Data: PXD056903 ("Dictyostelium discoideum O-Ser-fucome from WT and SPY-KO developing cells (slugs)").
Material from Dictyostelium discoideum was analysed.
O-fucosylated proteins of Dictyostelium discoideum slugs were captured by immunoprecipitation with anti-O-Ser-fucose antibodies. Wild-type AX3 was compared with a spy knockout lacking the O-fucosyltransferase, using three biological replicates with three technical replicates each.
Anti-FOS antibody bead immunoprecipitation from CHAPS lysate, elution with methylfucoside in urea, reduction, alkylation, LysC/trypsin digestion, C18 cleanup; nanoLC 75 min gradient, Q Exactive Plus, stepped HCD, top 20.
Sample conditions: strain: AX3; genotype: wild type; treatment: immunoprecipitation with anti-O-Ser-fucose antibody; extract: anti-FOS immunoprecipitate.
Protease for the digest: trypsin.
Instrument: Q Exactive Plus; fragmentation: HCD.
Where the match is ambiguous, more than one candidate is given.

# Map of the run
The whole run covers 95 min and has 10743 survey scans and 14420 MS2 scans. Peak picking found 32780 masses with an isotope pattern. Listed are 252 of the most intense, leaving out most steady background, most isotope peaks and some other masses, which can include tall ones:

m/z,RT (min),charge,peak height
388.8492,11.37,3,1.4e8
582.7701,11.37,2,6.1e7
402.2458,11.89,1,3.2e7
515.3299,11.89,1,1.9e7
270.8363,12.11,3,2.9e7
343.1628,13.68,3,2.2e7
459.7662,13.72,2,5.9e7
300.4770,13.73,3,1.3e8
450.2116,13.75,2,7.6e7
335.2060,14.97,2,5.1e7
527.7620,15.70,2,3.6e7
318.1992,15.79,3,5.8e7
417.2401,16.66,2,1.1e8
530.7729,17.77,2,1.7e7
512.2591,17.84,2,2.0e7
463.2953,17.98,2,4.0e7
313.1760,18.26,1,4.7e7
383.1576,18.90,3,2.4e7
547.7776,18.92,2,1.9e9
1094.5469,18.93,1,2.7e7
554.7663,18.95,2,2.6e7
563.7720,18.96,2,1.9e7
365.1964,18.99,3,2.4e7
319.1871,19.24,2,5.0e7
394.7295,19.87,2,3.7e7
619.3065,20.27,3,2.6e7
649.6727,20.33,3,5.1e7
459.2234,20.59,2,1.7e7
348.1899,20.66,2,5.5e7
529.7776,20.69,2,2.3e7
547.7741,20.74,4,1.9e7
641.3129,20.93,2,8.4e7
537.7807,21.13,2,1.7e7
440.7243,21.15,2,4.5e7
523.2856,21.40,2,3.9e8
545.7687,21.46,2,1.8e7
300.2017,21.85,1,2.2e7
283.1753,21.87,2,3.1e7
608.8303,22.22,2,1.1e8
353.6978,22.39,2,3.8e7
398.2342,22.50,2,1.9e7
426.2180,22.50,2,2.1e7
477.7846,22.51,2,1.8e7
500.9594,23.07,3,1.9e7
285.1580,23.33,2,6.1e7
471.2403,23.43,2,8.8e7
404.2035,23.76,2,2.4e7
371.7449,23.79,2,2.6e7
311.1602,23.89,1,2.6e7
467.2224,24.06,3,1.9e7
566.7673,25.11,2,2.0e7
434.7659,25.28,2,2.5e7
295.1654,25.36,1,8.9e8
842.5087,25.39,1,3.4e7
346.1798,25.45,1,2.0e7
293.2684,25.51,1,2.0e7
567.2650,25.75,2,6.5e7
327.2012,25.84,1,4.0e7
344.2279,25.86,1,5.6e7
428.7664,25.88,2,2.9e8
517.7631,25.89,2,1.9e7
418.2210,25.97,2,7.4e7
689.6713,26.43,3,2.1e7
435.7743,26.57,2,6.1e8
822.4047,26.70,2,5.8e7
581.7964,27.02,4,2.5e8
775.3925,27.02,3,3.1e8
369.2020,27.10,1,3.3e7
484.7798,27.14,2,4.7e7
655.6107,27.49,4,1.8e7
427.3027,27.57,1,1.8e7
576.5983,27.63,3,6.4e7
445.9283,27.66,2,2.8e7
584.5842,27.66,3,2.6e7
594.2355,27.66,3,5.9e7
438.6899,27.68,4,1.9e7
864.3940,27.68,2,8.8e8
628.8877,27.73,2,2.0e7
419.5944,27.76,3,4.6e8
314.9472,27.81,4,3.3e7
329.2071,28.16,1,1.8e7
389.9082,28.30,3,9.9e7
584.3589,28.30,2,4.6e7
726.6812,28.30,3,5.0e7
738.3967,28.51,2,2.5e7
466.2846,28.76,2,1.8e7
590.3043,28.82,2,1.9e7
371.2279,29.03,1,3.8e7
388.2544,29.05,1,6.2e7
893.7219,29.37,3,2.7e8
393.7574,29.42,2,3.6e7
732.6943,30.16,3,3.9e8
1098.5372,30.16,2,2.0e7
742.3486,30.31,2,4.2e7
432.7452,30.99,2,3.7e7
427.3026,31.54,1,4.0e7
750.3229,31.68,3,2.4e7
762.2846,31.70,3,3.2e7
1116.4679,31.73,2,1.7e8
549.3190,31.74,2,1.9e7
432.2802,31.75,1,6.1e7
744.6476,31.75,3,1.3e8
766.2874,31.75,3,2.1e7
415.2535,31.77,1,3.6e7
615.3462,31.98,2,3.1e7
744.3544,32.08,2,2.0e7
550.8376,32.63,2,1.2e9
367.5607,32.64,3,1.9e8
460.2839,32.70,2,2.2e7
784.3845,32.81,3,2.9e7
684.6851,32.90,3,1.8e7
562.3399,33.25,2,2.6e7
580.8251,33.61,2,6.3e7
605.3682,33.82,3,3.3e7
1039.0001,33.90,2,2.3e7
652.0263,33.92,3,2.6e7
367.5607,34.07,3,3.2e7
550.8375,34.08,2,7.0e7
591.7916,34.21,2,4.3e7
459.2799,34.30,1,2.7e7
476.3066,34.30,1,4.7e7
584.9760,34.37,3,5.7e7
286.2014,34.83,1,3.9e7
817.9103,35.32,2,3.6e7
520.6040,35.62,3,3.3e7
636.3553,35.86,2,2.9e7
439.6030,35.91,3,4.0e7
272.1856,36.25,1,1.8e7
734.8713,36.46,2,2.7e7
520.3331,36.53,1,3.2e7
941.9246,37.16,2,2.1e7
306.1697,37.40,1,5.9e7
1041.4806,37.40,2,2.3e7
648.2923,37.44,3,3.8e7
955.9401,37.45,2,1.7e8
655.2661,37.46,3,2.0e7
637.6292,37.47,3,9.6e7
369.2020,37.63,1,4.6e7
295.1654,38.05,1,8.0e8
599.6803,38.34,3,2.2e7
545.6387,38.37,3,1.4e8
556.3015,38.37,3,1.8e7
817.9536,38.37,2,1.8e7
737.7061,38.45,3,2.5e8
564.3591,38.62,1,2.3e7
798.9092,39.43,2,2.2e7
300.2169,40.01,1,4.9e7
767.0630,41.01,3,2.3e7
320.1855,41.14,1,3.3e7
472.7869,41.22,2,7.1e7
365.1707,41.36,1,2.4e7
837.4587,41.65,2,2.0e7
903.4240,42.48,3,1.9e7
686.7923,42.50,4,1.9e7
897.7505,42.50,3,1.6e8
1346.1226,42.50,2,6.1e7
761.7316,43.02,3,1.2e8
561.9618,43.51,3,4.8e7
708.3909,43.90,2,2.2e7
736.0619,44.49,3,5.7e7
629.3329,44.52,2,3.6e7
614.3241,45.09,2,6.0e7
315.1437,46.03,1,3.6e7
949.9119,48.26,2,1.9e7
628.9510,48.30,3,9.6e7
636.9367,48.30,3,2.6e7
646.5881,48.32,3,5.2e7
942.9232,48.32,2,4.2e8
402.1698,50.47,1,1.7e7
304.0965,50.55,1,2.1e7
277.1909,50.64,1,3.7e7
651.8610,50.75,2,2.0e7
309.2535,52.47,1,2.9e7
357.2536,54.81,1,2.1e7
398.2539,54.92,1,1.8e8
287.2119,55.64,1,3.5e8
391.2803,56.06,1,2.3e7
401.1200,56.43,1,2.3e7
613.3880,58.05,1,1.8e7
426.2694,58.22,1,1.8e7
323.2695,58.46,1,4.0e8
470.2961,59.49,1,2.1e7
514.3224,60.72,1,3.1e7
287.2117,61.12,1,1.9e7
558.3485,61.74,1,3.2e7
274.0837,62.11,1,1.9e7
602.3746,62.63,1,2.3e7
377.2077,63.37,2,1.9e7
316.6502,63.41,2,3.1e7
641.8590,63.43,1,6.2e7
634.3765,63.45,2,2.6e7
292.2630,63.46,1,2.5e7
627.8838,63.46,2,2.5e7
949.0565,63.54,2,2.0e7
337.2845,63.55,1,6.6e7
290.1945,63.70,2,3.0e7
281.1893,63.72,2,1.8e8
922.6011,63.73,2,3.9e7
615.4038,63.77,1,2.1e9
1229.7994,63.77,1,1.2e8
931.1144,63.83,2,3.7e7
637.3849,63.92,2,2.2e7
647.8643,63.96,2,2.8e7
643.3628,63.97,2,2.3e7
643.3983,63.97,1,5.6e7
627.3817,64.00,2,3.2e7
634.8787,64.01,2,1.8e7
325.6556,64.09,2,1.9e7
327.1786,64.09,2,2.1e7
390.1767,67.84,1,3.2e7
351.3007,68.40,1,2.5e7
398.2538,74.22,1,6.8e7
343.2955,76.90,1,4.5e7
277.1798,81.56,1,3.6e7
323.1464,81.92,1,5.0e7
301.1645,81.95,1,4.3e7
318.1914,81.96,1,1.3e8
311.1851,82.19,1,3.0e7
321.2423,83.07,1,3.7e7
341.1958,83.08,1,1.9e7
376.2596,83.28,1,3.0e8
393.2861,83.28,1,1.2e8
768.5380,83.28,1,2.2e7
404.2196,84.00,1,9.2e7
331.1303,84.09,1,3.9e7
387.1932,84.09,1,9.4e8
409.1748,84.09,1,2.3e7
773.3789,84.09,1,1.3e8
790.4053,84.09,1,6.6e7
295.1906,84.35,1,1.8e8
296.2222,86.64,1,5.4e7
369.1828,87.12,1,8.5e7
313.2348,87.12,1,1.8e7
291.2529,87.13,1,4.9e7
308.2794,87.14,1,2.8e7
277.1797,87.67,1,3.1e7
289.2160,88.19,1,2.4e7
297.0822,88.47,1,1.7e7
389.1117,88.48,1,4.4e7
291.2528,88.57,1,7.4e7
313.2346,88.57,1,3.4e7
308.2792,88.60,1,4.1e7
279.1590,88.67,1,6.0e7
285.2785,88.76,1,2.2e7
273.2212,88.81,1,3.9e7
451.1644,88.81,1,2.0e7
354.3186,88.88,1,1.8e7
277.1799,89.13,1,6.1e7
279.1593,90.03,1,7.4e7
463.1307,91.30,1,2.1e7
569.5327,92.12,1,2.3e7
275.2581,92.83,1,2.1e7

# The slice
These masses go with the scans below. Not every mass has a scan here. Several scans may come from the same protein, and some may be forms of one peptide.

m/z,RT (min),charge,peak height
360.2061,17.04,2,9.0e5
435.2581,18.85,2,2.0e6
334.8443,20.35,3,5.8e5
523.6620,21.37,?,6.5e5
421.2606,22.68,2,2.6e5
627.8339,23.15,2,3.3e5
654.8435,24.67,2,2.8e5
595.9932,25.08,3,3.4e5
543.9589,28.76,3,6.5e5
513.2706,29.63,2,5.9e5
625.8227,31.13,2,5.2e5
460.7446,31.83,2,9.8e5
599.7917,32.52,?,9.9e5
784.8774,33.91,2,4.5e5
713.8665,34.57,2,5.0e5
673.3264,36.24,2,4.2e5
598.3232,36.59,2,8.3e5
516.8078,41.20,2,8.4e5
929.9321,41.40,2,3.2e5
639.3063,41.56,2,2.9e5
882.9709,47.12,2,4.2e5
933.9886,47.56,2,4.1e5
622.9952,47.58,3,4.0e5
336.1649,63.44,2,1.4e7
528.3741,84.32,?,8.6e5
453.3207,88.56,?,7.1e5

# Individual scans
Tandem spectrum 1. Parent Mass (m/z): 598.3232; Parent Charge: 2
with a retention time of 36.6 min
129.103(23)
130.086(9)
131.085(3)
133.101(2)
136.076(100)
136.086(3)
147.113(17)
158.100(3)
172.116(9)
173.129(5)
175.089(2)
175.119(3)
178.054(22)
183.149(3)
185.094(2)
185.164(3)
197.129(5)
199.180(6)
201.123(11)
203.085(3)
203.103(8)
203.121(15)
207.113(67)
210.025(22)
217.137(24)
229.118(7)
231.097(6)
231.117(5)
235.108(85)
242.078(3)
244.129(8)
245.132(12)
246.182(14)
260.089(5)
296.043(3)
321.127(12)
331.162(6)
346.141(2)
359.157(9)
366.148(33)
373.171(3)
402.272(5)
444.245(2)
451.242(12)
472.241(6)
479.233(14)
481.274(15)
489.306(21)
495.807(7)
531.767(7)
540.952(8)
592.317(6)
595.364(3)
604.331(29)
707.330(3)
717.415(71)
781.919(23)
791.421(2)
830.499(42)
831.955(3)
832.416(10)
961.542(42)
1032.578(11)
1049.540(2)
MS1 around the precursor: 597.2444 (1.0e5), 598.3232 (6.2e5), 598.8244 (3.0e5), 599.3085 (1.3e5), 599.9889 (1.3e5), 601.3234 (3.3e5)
Matched peaks:
147.113: y1
246.182: y2
402.272: y4
489.306: y5
604.331: y6
717.415: y7
830.499: y8
961.542: y9
481.274: y9^2+
1032.578: y10
235.108: b2
366.148: b3
479.233: b4
592.317: b5
1049.540: b10
129.103: y1-H2O
130.086: y1-NH3
207.113: a2
175.089: internal AM-CO
201.123: internal LD-CO
203.085: internal AM
217.137: internal MI-CO
229.118: internal LD
242.078: internal DSG-H2O
244.129: internal SGV
245.132: internal MI
260.089: internal DSG
359.157: internal DSGV
373.171: internal LDSG
136.076: Imm-Y
Sequence: YAMILDSGVVK [99%]
Protein: Thioredoxin domain-containing protein (prdx5, Q54N76)

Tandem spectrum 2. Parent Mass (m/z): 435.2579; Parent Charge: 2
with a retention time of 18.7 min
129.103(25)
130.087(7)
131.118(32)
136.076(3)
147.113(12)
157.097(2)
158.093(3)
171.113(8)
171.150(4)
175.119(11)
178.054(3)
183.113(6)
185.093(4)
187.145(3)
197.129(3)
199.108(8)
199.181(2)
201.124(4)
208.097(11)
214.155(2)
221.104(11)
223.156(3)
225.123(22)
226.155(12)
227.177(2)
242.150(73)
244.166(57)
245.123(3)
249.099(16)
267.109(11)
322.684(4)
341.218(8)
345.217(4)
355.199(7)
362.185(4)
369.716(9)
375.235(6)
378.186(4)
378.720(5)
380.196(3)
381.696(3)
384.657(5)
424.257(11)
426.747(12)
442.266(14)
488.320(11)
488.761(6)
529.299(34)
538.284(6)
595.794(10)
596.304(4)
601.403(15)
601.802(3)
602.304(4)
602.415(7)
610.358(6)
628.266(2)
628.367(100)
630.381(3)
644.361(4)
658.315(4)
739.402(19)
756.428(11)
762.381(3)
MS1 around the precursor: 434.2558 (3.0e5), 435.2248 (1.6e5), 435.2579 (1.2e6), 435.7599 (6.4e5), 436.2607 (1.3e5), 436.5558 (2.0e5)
Matched peaks:
147.113: y1
244.166: y2
345.217: y3
442.266: y4
529.299: y5
628.367: y6
756.428: y7
378.720: y7^2+
242.150: b2
341.218: b3
129.103: y1-H2O
130.087: y1-NH3
226.155: y2-H2O
424.257: y4-H2O
610.358: y6-H2O
739.402: y7-NH3
369.716: y7-H2O^2+
225.123: b2-NH3
214.155: a2
426.747: parent-NH3^2+
157.097: internal SP-CO
171.113: internal PT-CO
185.093: internal SP
199.108: internal PT
Sequence: LQVSPTPK [99%]
Protein: Putative uncharacterized protein DDB_G0288137 (DDB_G0288137, Q54JD2)

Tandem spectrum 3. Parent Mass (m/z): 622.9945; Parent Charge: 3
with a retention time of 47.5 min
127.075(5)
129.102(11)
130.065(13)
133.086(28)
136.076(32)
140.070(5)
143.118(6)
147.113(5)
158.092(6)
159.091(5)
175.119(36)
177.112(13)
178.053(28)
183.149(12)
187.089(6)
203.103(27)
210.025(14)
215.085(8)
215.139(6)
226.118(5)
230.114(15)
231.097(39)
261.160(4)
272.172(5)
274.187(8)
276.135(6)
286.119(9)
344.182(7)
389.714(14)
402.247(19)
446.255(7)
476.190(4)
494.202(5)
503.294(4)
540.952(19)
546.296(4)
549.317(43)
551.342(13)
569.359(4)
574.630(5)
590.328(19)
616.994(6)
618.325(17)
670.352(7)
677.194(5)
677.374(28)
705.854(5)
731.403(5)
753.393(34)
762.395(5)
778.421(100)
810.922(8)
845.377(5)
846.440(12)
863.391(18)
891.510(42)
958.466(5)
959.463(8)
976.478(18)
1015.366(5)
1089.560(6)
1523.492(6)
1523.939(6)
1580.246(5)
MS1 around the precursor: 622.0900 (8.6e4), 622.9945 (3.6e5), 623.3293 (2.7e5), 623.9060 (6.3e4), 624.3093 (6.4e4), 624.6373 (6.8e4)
Matched peaks:
175.119: y1
274.187: y2
402.247: y3
549.317: y4
677.374: y5
778.421: y6
389.714: y6^2+
891.510: y7
446.255: y7^2+
762.395: y13^2+
546.296: y14^3+
231.097: b2
344.182: b3
863.391: b8
976.478: b9
1089.560: b10
158.092: y1-NH3
753.393: y13-H2O^2+
845.377: b8-H2O
958.466: b9-H2O
203.103: a2
616.994: parent-H2O^3+
215.139: internal IT
230.114: internal TQ
261.160: internal LF
276.135: internal QF
Sequence: TELFNSNGLITQFQVR [99%]
Protein: Putative uncharacterized protein DDB_G0288137 (DDB_G0288137, Q54JD2)

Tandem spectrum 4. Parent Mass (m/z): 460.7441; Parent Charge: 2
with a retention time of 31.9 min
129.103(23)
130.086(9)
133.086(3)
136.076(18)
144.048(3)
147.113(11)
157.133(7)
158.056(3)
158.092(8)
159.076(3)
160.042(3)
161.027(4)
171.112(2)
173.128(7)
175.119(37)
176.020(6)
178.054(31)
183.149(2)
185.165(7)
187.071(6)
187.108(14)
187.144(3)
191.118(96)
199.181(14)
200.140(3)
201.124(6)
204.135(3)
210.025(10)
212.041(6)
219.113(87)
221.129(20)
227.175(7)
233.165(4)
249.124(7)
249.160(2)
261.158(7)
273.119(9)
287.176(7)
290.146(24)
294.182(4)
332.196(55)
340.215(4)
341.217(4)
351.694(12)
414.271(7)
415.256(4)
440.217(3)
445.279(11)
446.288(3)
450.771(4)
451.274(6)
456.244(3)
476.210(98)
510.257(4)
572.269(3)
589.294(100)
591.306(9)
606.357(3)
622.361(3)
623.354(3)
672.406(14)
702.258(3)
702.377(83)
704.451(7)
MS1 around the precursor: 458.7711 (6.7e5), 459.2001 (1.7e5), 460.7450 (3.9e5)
Matched peaks:
175.119: y1
290.146: y2
476.210: y4
589.294: y5
702.377: y6
351.694: y6^2+
219.113: b2
332.196: b3
445.279: b4
158.092: y1-NH3
273.119: y2-NH3
572.269: y5-NH3
191.118: a2
159.076: internal GE-CO
171.112: internal LG
187.071: internal GE
199.181: internal LL-CO
227.175: internal LL
233.165: internal FL-CO
261.158: internal FL
Sequence: AFLLGEDR [99%]
Protein: Thioredoxin domain-containing protein (prdx5, Q54N76)

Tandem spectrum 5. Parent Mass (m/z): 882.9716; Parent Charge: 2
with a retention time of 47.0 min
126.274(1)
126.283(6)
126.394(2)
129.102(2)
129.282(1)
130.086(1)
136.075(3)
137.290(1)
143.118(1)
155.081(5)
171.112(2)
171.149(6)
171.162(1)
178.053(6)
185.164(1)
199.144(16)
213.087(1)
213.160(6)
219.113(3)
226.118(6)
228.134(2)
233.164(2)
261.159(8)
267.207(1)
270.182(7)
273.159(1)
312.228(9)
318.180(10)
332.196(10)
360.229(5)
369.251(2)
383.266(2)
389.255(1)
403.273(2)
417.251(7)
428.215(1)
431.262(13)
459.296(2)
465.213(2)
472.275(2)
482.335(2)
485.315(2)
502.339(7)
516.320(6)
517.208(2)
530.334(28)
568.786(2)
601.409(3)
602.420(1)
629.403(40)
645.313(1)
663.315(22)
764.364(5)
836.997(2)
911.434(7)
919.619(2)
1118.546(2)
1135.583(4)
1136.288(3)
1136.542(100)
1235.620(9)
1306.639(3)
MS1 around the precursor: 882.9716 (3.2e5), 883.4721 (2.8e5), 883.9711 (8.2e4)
Matched peaks:
465.213: y4
663.315: y6
764.364: y7
911.434: y8
1136.542: y11
1235.620: y12
1306.639: y13
199.144: b2
312.228: b3
459.296: b4
530.334: b5
629.403: b6
129.102: y1-H2O
130.086: y1-NH3
171.149: a2
502.339: a5
601.409: a6
143.118: internal AV-CO
155.081: internal PG
171.112: internal AV
185.164: internal VL-CO
213.160: internal VL
219.113: internal FA
226.118: internal PGA
233.164: internal LF-CO
261.159: internal LF
318.180: internal FAV
332.196: internal LFA
360.229: internal VLF
517.208: internal PTC(cam)SA
Sequence: VVLFAVPGAFTPTC(cam)SAK [99%]
Protein: Thioredoxin domain-containing protein (prdx5, Q54N76)

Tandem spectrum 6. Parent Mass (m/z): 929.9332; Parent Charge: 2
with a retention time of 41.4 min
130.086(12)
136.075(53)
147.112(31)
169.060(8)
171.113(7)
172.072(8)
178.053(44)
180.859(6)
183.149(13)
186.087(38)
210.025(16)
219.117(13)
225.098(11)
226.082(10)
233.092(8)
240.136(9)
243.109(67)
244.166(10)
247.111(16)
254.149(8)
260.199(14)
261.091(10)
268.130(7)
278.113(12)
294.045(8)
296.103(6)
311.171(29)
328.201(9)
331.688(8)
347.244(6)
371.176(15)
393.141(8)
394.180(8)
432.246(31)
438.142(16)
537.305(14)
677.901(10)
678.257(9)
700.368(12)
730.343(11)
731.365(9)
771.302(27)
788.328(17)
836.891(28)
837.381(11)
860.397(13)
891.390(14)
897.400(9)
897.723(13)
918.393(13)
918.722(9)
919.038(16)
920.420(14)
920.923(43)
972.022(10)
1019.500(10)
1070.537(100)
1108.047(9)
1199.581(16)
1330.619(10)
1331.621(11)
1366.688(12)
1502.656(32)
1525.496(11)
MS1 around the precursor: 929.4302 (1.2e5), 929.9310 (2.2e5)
Matched peaks:
147.112: y1
260.199: y2
537.305: y4
700.368: y5
860.397: y6
1070.537: y8
1199.581: y9
1330.619: y10
1502.656: y12
836.891: y14^2+
186.087: b2
243.109: b3
788.328: b8
130.086: y1-NH3
169.060: b2-NH3
225.098: b3-H2O
226.082: b3-NH3
771.302: b8-NH3
920.420: parent-H2O^2+
920.923: parent-NH3^2+
171.113: internal GL
172.072: internal NG
261.091: internal ME
278.113: internal YN
371.176: internal PIC(cam)
438.142: internal C(cam)YN
136.075: Imm-Y
1331.621: y10 13C
Sequence: ANGLGDMEPIC(cam)YNYIK isolated at M+1 [99%]
Protein: Colossin-D (colD, Q54NU3)

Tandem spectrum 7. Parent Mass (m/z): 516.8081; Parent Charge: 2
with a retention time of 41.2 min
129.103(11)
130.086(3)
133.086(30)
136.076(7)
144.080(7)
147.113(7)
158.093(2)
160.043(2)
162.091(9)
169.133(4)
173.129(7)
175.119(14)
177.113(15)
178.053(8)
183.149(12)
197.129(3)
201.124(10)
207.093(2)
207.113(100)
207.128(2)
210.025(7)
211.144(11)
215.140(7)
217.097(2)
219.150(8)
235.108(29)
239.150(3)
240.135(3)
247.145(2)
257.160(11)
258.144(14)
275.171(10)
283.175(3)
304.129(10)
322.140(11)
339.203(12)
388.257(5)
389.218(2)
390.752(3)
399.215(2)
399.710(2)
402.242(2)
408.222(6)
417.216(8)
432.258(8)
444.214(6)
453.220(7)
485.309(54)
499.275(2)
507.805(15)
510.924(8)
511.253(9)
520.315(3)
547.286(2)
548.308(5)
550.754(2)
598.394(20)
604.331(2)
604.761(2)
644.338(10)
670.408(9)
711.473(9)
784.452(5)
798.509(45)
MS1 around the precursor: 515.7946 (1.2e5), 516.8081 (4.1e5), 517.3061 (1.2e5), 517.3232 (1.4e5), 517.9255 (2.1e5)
Matched peaks:
147.113: y1
275.171: y2
388.257: y3
485.309: y4
598.394: y5
711.473: y6
798.509: y7
235.108: b2
322.140: b3
548.308: b5
129.103: y1-H2O
130.086: y1-NH3
257.160: y2-H2O
258.144: y2-NH3
390.752: y7-H2O^2+
217.097: b2-H2O
304.129: b3-H2O
417.216: b4-H2O
207.113: a2
520.315: a5
507.805: parent-H2O^2+
173.129: internal SL-CO
183.149: internal LP-CO
201.124: internal SL
211.144: internal LP
339.203: internal PLQ
Sequence: SFSLLPLQK [99%]
Protein: Nucleoporin 210 (nup210, Q54IS9)

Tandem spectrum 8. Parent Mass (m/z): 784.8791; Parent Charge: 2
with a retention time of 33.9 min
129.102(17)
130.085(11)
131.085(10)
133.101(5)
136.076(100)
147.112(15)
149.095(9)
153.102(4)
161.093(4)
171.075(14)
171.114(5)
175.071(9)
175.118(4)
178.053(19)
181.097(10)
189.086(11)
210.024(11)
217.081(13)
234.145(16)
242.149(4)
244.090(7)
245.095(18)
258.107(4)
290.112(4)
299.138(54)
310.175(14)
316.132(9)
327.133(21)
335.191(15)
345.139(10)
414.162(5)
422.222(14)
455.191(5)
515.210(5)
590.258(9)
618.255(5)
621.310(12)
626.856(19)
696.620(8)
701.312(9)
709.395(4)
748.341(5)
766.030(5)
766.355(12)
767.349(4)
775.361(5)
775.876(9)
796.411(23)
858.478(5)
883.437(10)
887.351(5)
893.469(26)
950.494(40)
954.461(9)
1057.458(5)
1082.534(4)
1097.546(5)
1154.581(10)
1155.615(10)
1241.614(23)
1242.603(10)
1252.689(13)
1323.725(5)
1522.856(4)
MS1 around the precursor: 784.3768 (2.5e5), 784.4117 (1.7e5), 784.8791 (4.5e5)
Matched peaks:
147.112: y1
310.175: y2
796.411: y8
893.469: y9
950.494: y10
1154.581: y12
1241.614: y13
621.310: y13^2+
327.133: b2
414.162: b3
618.255: b5
129.102: y1-H2O
130.085: y1-NH3
299.138: a2
590.258: a5
775.361: parent-H2O^2+
242.149: internal GAI
455.191: internal YSGF
136.076: Imm-Y
Sequence: YYSGFGPSGTGAIYK isolated at M+1 [99%]
Protein: Colossin-D (colD, Q54NU3)

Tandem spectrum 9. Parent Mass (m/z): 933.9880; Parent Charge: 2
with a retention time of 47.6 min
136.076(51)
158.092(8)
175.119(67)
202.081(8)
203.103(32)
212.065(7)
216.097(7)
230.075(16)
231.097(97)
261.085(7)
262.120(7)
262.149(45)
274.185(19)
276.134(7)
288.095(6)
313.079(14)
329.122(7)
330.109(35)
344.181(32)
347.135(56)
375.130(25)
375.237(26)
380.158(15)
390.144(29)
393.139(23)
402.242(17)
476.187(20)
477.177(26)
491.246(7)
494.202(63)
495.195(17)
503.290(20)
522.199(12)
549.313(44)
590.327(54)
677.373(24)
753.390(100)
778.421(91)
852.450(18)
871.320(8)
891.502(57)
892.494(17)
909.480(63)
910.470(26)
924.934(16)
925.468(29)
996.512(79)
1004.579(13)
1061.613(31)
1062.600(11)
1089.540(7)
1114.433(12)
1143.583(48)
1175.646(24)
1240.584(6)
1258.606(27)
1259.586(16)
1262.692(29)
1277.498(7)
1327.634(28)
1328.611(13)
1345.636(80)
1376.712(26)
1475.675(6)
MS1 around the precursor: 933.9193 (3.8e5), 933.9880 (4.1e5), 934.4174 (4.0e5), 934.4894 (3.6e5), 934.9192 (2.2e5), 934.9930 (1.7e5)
Same neutral mass as scan 3, in a different charge state and at about the same time. The peaks in common include scan 3's b10, y1, y2, y3, y4, y5, y6 and y7.
Matched peaks:
175.119: y1
274.185: y2
402.242: y3
549.313: y4
677.373: y5
778.421: y6
891.502: y7
1004.579: y8
1061.613: y9
1175.646: y10
1262.692: y11
1376.712: y12
231.097: b2
344.181: b3
491.246: b4
1089.540: b10
158.092: y1-NH3
753.390: y13-H2O^2+
203.103: a2
925.468: parent-NH3^2+
202.081: internal NS
262.120: internal FN
276.134: internal QF
Sequence: TELFNSNGLITQFQVR [99%]
Protein: Putative uncharacterized protein DDB_G0288137 (DDB_G0288137, Q54JD2)

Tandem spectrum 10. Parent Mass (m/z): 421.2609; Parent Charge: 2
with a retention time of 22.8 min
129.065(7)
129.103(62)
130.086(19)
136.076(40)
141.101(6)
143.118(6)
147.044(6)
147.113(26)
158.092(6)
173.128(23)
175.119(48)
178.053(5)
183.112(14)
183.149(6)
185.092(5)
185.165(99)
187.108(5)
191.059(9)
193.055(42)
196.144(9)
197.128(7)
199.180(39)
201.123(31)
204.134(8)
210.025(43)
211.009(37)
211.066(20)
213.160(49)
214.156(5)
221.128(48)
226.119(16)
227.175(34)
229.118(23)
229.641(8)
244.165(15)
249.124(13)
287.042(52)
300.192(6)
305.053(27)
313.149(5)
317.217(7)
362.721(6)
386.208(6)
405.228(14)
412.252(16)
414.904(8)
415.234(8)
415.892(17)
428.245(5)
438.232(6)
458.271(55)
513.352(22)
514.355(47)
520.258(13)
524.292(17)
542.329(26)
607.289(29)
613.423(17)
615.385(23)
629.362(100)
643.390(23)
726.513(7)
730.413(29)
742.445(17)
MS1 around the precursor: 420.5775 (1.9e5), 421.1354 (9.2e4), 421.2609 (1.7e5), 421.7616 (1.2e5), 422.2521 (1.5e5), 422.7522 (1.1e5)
Matched peaks:
147.113: y1
204.134: y2
317.217: y3
542.329: y5
629.362: y6
742.445: y7
213.160: b2
300.192: b3
129.103: y1-H2O
130.086: y1-NH3
187.108: y2-NH3
428.245: y4-NH3
362.721: y7-H2O^2+
185.165: a2
412.252: parent-H2O^2+
313.149: internal SPQ
Sequence: VLSPQLGK [85%]; other [15%]
Protein: Colossin-D (colD, Q54NU3)

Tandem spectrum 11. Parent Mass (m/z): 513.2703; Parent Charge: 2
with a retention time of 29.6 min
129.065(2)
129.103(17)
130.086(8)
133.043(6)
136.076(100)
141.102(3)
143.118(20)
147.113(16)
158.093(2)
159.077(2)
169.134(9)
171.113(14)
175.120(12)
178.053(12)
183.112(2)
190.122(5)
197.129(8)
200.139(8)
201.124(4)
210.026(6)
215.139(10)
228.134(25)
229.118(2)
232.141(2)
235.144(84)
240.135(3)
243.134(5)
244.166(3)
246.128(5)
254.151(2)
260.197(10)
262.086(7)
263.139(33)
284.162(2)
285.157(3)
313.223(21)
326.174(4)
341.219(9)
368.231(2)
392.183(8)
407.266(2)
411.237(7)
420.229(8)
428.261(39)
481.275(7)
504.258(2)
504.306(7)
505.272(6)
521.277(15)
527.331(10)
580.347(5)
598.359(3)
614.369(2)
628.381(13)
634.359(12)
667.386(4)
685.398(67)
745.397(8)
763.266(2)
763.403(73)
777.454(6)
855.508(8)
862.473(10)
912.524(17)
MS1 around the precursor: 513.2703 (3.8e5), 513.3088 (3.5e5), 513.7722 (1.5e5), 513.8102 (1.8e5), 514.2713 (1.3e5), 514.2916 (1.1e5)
Matched peaks:
147.113: y1
260.197: y2
420.229: y3
521.277: y4
634.359: y5
763.403: y6
862.473: y7
263.139: b2
392.183: b3
505.272: b4
129.103: y1-H2O
130.086: y1-NH3
745.397: y6-H2O
235.144: a2
197.129: internal IT-H2O
201.124: internal VE-CO
215.139: internal IT
229.118: internal VE
243.134: internal EI
262.086: internal TC(cam)
133.043: Imm-C(cam)
136.076: Imm-Y
Sequence: YVEITC(cam)LK [99%]
Protein: Calcium-transporting ATPase (DDB_G0284605, Q54PE8)

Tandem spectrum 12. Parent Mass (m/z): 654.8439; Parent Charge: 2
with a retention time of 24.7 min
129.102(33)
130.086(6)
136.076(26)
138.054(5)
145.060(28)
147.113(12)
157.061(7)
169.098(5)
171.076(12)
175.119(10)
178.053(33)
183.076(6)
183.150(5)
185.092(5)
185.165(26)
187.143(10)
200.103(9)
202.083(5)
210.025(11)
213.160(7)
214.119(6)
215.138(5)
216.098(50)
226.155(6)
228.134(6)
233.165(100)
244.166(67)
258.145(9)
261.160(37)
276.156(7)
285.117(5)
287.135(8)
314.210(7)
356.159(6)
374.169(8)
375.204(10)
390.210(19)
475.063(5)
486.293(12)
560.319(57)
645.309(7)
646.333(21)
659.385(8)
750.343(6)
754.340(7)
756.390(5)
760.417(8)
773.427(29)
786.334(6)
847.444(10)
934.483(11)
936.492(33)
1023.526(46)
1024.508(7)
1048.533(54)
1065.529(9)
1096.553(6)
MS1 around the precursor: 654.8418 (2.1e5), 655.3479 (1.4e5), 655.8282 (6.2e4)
Matched peaks:
147.113: y1
244.166: y2
760.417: y7
847.444: y8
934.483: y9
1048.533: y10
261.160: b2
375.204: b3
1065.529: b10
129.102: y1-H2O
130.086: y1-NH3
226.155: y2-H2O
233.165: a2
646.333: parent-NH3^2+
Sequence: FINSSSTQSIPK [90%]
Protein: Uncharacterized protein (dynC, Q54ZI7)

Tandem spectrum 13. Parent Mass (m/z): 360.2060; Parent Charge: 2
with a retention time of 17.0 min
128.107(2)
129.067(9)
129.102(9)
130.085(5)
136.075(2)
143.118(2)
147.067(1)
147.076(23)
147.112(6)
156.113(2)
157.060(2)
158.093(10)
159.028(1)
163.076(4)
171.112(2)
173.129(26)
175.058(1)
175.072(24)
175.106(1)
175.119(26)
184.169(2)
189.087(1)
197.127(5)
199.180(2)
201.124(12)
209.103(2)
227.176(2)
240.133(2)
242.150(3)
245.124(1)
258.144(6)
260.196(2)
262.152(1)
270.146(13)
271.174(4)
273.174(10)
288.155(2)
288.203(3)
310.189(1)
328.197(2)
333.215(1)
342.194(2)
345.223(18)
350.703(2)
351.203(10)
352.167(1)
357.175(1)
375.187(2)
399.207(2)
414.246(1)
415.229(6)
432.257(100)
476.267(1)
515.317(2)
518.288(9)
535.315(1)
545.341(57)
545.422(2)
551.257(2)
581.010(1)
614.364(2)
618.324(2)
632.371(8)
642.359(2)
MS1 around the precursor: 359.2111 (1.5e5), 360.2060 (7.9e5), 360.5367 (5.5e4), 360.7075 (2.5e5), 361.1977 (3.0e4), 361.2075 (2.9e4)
Matched peaks:
175.119: y1
288.203: y2
345.223: y3
432.257: y4
545.341: y5
273.174: y5^2+
632.371: y6
175.072: b2
288.155: b3
375.187: b4
158.093: y1-NH3
271.174: y2-NH3
328.197: y3-NH3
414.246: y4-H2O
415.229: y4-NH3
614.364: y6-H2O
157.060: b2-H2O
270.146: b3-H2O
357.175: b4-H2O
147.076: a2
351.203: parent-H2O^2+
143.118: internal GI-CO
171.112: internal GI
173.129: internal SI-CO
201.124: internal SI
240.133: internal ISG-H2O
258.144: internal ISG
Sequence: SSISGIR [99%]
Protein: Putative uncharacterized protein DDB_G0288137 (DDB_G0288137, Q54JD2)

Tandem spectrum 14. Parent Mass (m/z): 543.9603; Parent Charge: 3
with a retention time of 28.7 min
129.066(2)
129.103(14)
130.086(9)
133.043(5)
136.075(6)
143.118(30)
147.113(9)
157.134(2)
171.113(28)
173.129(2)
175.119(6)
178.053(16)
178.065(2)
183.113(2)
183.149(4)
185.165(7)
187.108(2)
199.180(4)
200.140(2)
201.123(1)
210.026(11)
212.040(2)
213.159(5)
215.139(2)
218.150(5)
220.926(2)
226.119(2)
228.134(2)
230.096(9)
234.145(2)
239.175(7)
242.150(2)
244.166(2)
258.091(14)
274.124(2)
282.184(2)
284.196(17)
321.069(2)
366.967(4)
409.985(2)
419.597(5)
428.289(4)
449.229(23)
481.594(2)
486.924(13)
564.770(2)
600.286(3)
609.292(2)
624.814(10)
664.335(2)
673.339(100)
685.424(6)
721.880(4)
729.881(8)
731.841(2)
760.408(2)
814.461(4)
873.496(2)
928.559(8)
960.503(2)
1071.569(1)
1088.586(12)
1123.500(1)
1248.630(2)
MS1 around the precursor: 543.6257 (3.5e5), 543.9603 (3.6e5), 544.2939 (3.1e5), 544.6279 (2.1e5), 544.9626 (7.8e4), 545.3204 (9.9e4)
Matched peaks:
147.113: y1
218.150: y2
428.289: y4
928.559: y9
1088.586: y10
1248.630: y11
624.814: y11^2+
673.339: y12^2+
449.229: y12^3+
729.881: y13^2+
486.924: y13^3+
171.113: b2
284.196: b3
129.103: y1-H2O
130.086: y1-NH3
200.140: y2-H2O
201.123: y2-NH3
1071.569: y10-NH3
664.335: y12-H2O^2+
143.118: a2
230.096: internal PC(cam)-CO
258.091: internal PC(cam)
282.184: internal PIA
321.069: internal C(cam)C(cam)
133.043: Imm-C(cam)
Sequence: GLLPC(cam)C(cam)GSTVRPIAK isolated at M+1 [99%]
Protein: Putative uncharacterized protein DDB_G0288137 (DDB_G0288137, Q54JD2)

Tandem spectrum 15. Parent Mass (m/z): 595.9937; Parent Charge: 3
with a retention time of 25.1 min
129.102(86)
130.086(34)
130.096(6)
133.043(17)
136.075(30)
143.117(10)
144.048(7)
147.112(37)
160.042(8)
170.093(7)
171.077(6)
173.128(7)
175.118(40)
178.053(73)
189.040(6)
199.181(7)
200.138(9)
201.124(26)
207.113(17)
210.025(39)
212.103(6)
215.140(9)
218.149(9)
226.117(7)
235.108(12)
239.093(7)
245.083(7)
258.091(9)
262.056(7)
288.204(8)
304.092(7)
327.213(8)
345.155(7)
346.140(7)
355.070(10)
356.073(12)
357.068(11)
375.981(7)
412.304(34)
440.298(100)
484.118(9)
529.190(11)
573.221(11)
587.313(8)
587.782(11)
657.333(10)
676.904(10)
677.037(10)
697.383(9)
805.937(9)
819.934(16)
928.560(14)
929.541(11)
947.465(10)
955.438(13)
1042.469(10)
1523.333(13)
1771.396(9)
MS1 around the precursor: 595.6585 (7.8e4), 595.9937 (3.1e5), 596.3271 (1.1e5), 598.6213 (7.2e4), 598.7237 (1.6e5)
Matched peaks:
147.112: y1
218.149: y2
928.560: y9
327.213: b3
440.298: b4
697.383: b6
819.934: b15^2+
129.102: y1-H2O
130.086: y1-NH3
200.138: y2-H2O
201.124: y2-NH3
805.937: y15-H2O^2+
412.304: a4
133.043: Imm-C(cam)
Sequence: RGLLPC(cam)C(cam)GSTVRPIAK isolated at M+1 [90%]
Protein: Putative uncharacterized protein DDB_G0288137 (DDB_G0288137, Q54JD2)

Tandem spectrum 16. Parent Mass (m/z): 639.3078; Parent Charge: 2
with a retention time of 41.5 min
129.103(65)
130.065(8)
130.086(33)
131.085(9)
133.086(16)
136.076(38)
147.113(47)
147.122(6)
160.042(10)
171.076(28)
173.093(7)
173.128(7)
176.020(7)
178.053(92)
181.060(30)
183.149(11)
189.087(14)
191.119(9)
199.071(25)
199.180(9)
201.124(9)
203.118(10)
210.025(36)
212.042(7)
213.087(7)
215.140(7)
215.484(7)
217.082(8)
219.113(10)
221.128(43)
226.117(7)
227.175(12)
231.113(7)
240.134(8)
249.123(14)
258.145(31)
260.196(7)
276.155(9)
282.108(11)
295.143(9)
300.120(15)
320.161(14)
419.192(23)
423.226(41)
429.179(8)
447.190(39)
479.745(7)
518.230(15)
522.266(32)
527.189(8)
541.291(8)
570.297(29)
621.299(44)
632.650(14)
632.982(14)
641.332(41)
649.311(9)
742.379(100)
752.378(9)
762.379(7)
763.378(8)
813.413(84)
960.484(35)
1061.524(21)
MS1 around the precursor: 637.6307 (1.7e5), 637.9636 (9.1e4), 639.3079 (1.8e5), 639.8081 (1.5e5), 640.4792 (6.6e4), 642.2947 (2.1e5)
Matched peaks:
147.113: y1
276.155: y2
423.226: y3
570.297: y4
641.332: y5
742.379: y6
813.413: y7
960.484: y8
1061.524: y9
217.082: b2
129.103: y1-H2O
130.086: y1-NH3
258.145: y2-H2O
522.266: y9-H2O^2+
199.071: b2-H2O
300.120: b3-H2O
447.190: b4-H2O
518.230: b5-H2O
189.087: a2
173.093: internal AT
191.119: internal FA-CO
219.113: internal FA
221.128: internal TF-CO
231.113: internal TF-H2O
249.123: internal TF
295.143: internal FF
320.161: internal TFA
Sequence: ESTFATAFFEK [99%]
Protein: Nucleoporin 210 (nup210, Q54IS9)

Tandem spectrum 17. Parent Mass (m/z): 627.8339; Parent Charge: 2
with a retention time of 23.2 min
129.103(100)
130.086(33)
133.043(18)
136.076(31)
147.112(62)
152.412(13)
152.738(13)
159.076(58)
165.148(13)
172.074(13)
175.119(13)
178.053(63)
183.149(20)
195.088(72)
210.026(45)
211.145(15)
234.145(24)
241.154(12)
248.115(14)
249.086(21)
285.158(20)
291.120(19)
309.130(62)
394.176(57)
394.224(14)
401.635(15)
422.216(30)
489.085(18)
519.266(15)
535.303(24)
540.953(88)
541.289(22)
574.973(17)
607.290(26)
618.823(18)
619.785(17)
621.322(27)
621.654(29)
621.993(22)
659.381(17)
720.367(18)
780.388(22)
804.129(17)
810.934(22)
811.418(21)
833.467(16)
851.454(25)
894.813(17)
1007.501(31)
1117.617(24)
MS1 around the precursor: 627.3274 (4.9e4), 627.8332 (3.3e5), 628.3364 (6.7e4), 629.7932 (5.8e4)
Matched peaks:
147.112: y1
234.145: y2
394.176: y3
607.290: y6
720.367: y7
833.467: y8
1117.617: y11
195.088: b2
309.130: b3
422.216: b4
535.303: b5
129.103: y1-H2O
130.086: y1-NH3
291.120: b3-H2O
394.224: a4
618.823: parent-H2O^2+
285.158: internal GNI
133.043: Imm-C(cam)
Sequence: HGNIIIGGVC(cam)SK [99%]
Protein: Colossin-D (colD, Q54NU3)

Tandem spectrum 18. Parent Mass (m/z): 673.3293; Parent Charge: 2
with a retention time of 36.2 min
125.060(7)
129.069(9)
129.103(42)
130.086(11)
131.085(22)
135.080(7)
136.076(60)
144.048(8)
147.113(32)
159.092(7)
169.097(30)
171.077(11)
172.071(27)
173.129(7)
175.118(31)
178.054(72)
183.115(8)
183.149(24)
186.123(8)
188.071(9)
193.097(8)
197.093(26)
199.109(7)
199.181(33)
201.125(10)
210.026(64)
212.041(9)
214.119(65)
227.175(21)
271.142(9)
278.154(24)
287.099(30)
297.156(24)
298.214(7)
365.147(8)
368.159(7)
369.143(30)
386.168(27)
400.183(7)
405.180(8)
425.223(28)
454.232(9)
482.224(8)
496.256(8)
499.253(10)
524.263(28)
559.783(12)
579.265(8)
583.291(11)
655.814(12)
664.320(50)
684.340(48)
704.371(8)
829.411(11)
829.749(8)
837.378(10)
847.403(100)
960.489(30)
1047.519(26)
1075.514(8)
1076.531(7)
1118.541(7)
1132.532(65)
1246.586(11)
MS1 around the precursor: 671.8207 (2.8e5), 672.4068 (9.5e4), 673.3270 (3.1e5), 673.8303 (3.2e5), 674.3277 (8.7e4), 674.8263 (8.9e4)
Matched peaks:
147.113: y1
278.154: y2
425.223: y3
496.256: y4
583.291: y5
684.340: y6
847.403: y7
960.489: y8
1075.514: y9
1132.532: y10
1246.586: y11
214.119: b2
271.142: b3
386.168: b4
499.253: b5
129.103: y1-H2O
130.086: y1-NH3
197.093: b2-NH3
368.159: b4-H2O
369.143: b4-NH3
482.224: b5-NH3
186.123: a2
664.320: parent-H2O^2+
172.071: internal NG
287.099: internal NGD
400.183: internal NGDI
136.076: Imm-Y
Sequence: VNGDIYTSAFMK [99%]
Protein: Colossin-D (colD, Q54NU3)

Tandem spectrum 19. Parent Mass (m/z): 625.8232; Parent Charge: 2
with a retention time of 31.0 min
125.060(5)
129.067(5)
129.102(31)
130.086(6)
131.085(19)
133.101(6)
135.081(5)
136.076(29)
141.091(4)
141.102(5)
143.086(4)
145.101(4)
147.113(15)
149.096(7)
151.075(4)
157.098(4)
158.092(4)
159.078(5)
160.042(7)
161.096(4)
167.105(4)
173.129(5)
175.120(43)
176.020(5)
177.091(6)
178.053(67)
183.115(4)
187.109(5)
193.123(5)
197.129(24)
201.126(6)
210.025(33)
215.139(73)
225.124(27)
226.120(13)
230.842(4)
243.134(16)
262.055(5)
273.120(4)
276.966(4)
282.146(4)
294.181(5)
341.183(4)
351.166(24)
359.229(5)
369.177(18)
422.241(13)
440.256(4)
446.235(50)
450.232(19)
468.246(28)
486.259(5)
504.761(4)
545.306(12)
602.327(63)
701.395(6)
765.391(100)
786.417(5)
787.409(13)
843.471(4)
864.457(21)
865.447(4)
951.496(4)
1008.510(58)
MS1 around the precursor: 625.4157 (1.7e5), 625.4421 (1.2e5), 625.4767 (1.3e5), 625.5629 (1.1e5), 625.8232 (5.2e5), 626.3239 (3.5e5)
Matched peaks:
175.120: y1
446.235: y4
545.306: y5
602.327: y6
765.391: y7
864.457: y8
951.496: y9
1008.510: y10
504.761: y10^2+
243.134: b2
486.259: b5
158.092: y1-NH3
273.120: y2-NH3
225.124: b2-H2O
282.146: b3-H2O
369.177: b4-H2O
468.246: b5-H2O
787.409: b8-H2O
215.139: a2
129.102: internal GV-CO
157.098: internal GV
187.109: internal SV
136.076: Imm-Y
Sequence: EIGSVYGVGVDR [99%]
Protein: Colossin-D (colD, Q54NU3)

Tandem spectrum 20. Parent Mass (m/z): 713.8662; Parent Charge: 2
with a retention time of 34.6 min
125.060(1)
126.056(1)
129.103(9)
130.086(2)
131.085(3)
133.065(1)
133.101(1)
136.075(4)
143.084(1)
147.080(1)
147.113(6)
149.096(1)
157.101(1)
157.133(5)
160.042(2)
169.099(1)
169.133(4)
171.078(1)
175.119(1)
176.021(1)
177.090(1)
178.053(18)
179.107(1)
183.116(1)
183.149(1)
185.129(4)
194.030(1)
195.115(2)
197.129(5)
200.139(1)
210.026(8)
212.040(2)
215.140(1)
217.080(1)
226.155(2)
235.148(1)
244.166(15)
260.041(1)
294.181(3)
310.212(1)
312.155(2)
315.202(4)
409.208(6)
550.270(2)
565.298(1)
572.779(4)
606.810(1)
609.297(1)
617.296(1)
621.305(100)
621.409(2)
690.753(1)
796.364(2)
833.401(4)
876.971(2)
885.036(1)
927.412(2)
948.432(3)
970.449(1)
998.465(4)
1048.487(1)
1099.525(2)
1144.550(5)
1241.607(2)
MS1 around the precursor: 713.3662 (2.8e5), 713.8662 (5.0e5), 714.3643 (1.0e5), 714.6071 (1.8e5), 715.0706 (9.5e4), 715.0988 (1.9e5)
Matched peaks:
147.113: y1
244.166: y2
315.202: y3
833.401: y8
948.432: y9
1144.550: y11
572.779: y11^2+
1241.607: y12
621.305: y12^2+
185.129: b2
129.103: y1-H2O
130.086: y1-NH3
226.155: y2-H2O
157.133: a2
169.099: internal AP
169.133: internal PV-CO
195.115: internal PP
197.129: internal PV
294.181: internal PPV
312.155: internal PVD
409.208: internal PPVD
565.298: internal PPVDGV
Sequence: ALPPVDGVC(cam)AMAPK isolated at M+1 [99%]
Protein: Thioredoxin domain-containing protein (prdx5, Q54N76)

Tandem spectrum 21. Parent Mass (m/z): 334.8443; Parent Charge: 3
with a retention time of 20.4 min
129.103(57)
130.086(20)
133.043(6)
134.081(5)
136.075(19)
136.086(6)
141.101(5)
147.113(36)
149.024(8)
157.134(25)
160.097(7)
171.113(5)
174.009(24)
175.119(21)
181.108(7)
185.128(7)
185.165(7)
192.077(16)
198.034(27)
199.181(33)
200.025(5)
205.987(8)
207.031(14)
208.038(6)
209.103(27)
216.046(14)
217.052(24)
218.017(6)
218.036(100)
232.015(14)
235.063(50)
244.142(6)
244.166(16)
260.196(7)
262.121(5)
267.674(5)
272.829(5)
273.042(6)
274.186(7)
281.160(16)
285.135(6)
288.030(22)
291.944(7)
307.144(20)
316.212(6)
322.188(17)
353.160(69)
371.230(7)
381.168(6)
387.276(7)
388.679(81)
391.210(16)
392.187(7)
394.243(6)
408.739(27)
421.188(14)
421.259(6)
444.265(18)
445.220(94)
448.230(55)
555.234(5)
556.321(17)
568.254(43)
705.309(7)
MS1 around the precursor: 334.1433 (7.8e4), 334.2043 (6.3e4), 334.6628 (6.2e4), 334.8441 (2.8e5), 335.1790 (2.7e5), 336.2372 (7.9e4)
Matched peaks:
147.113: y1
307.144: y2
421.188: y3
568.254: y4
705.309: y5
353.160: y5^2+
388.679: y6^2+
445.220: y7^2+
129.103: y1-H2O
130.086: y1-NH3
199.181: a2
322.188: internal LAH
133.043: Imm-C(cam)
Sequence: LLAHFNC(cam)K [99%]
Protein: Colossin-D (colD, Q54NU3)

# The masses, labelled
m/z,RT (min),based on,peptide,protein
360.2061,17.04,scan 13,SSISGIR,DDB_G0288137
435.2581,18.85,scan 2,LQVSPTPK,DDB_G0288137
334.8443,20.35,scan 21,LLAHFNC(cam)K,colD
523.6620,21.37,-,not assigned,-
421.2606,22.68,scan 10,VLSPQLGK,colD
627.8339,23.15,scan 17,HGNIIIGGVC(cam)SK,colD
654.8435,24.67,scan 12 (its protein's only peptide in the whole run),FINSSSTQSIPK,dynC (rests on one peptide)
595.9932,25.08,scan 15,RGLLPC(cam)C(cam)GSTVRPIAK isolated at M+1,DDB_G0288137
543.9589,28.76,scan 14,GLLPC(cam)C(cam)GSTVRPIAK isolated at M+1,DDB_G0288137
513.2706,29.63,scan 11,YVEITC(cam)LK,Calcium-transporting ATPase (Q54PE8)
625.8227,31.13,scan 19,EIGSVYGVGVDR,colD
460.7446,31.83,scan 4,AFLLGEDR,prdx5
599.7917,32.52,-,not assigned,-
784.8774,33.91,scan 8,YYSGFGPSGTGAIYK isolated at M+1,colD
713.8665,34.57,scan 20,ALPPVDGVC(cam)AMAPK isolated at M+1,prdx5
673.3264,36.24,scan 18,VNGDIYTSAFMK,colD
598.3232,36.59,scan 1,YAMILDSGVVK,prdx5
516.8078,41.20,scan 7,SFSLLPLQK,nup210
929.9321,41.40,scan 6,ANGLGDMEPIC(cam)YNYIK isolated at M+1,colD
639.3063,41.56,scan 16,ESTFATAFFEK,nup210
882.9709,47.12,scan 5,VVLFAVPGAFTPTC(cam)SAK,prdx5
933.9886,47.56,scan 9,TELFNSNGLITQFQVR,DDB_G0288137
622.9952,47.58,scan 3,TELFNSNGLITQFQVR,DDB_G0288137
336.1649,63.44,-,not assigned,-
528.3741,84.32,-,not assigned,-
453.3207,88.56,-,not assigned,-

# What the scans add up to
- Scans 1, 4, 5 and 20: 4 peptides of Thioredoxin domain-containing protein (prdx5, Q54N76). These scans cover residues 22-35, 47-63, 129-136 and 140-150 of its 172 residues.
- Scans 2, 3, 9, 13, 14 and 15: 5 peptides of Putative uncharacterized protein DDB_G0288137 (DDB_G0288137, Q54JD2). These scans cover residues 30-45, 59-81 and 89-96 of its 321 residues.
- Scans 6, 8, 10, 17, 18, 19 and 21: 7 peptides of Colossin-D (colD, Q54NU3). These scans cover residues 39-46, 101-108, 547-585, 691-702 and 910-925 of its 925 residues.
- Scans 7 and 16: 2 peptides of Nucleoporin 210 (nup210, Q54IS9). These scans cover residues 627-635 and 1669-1679 of its 1916 residues.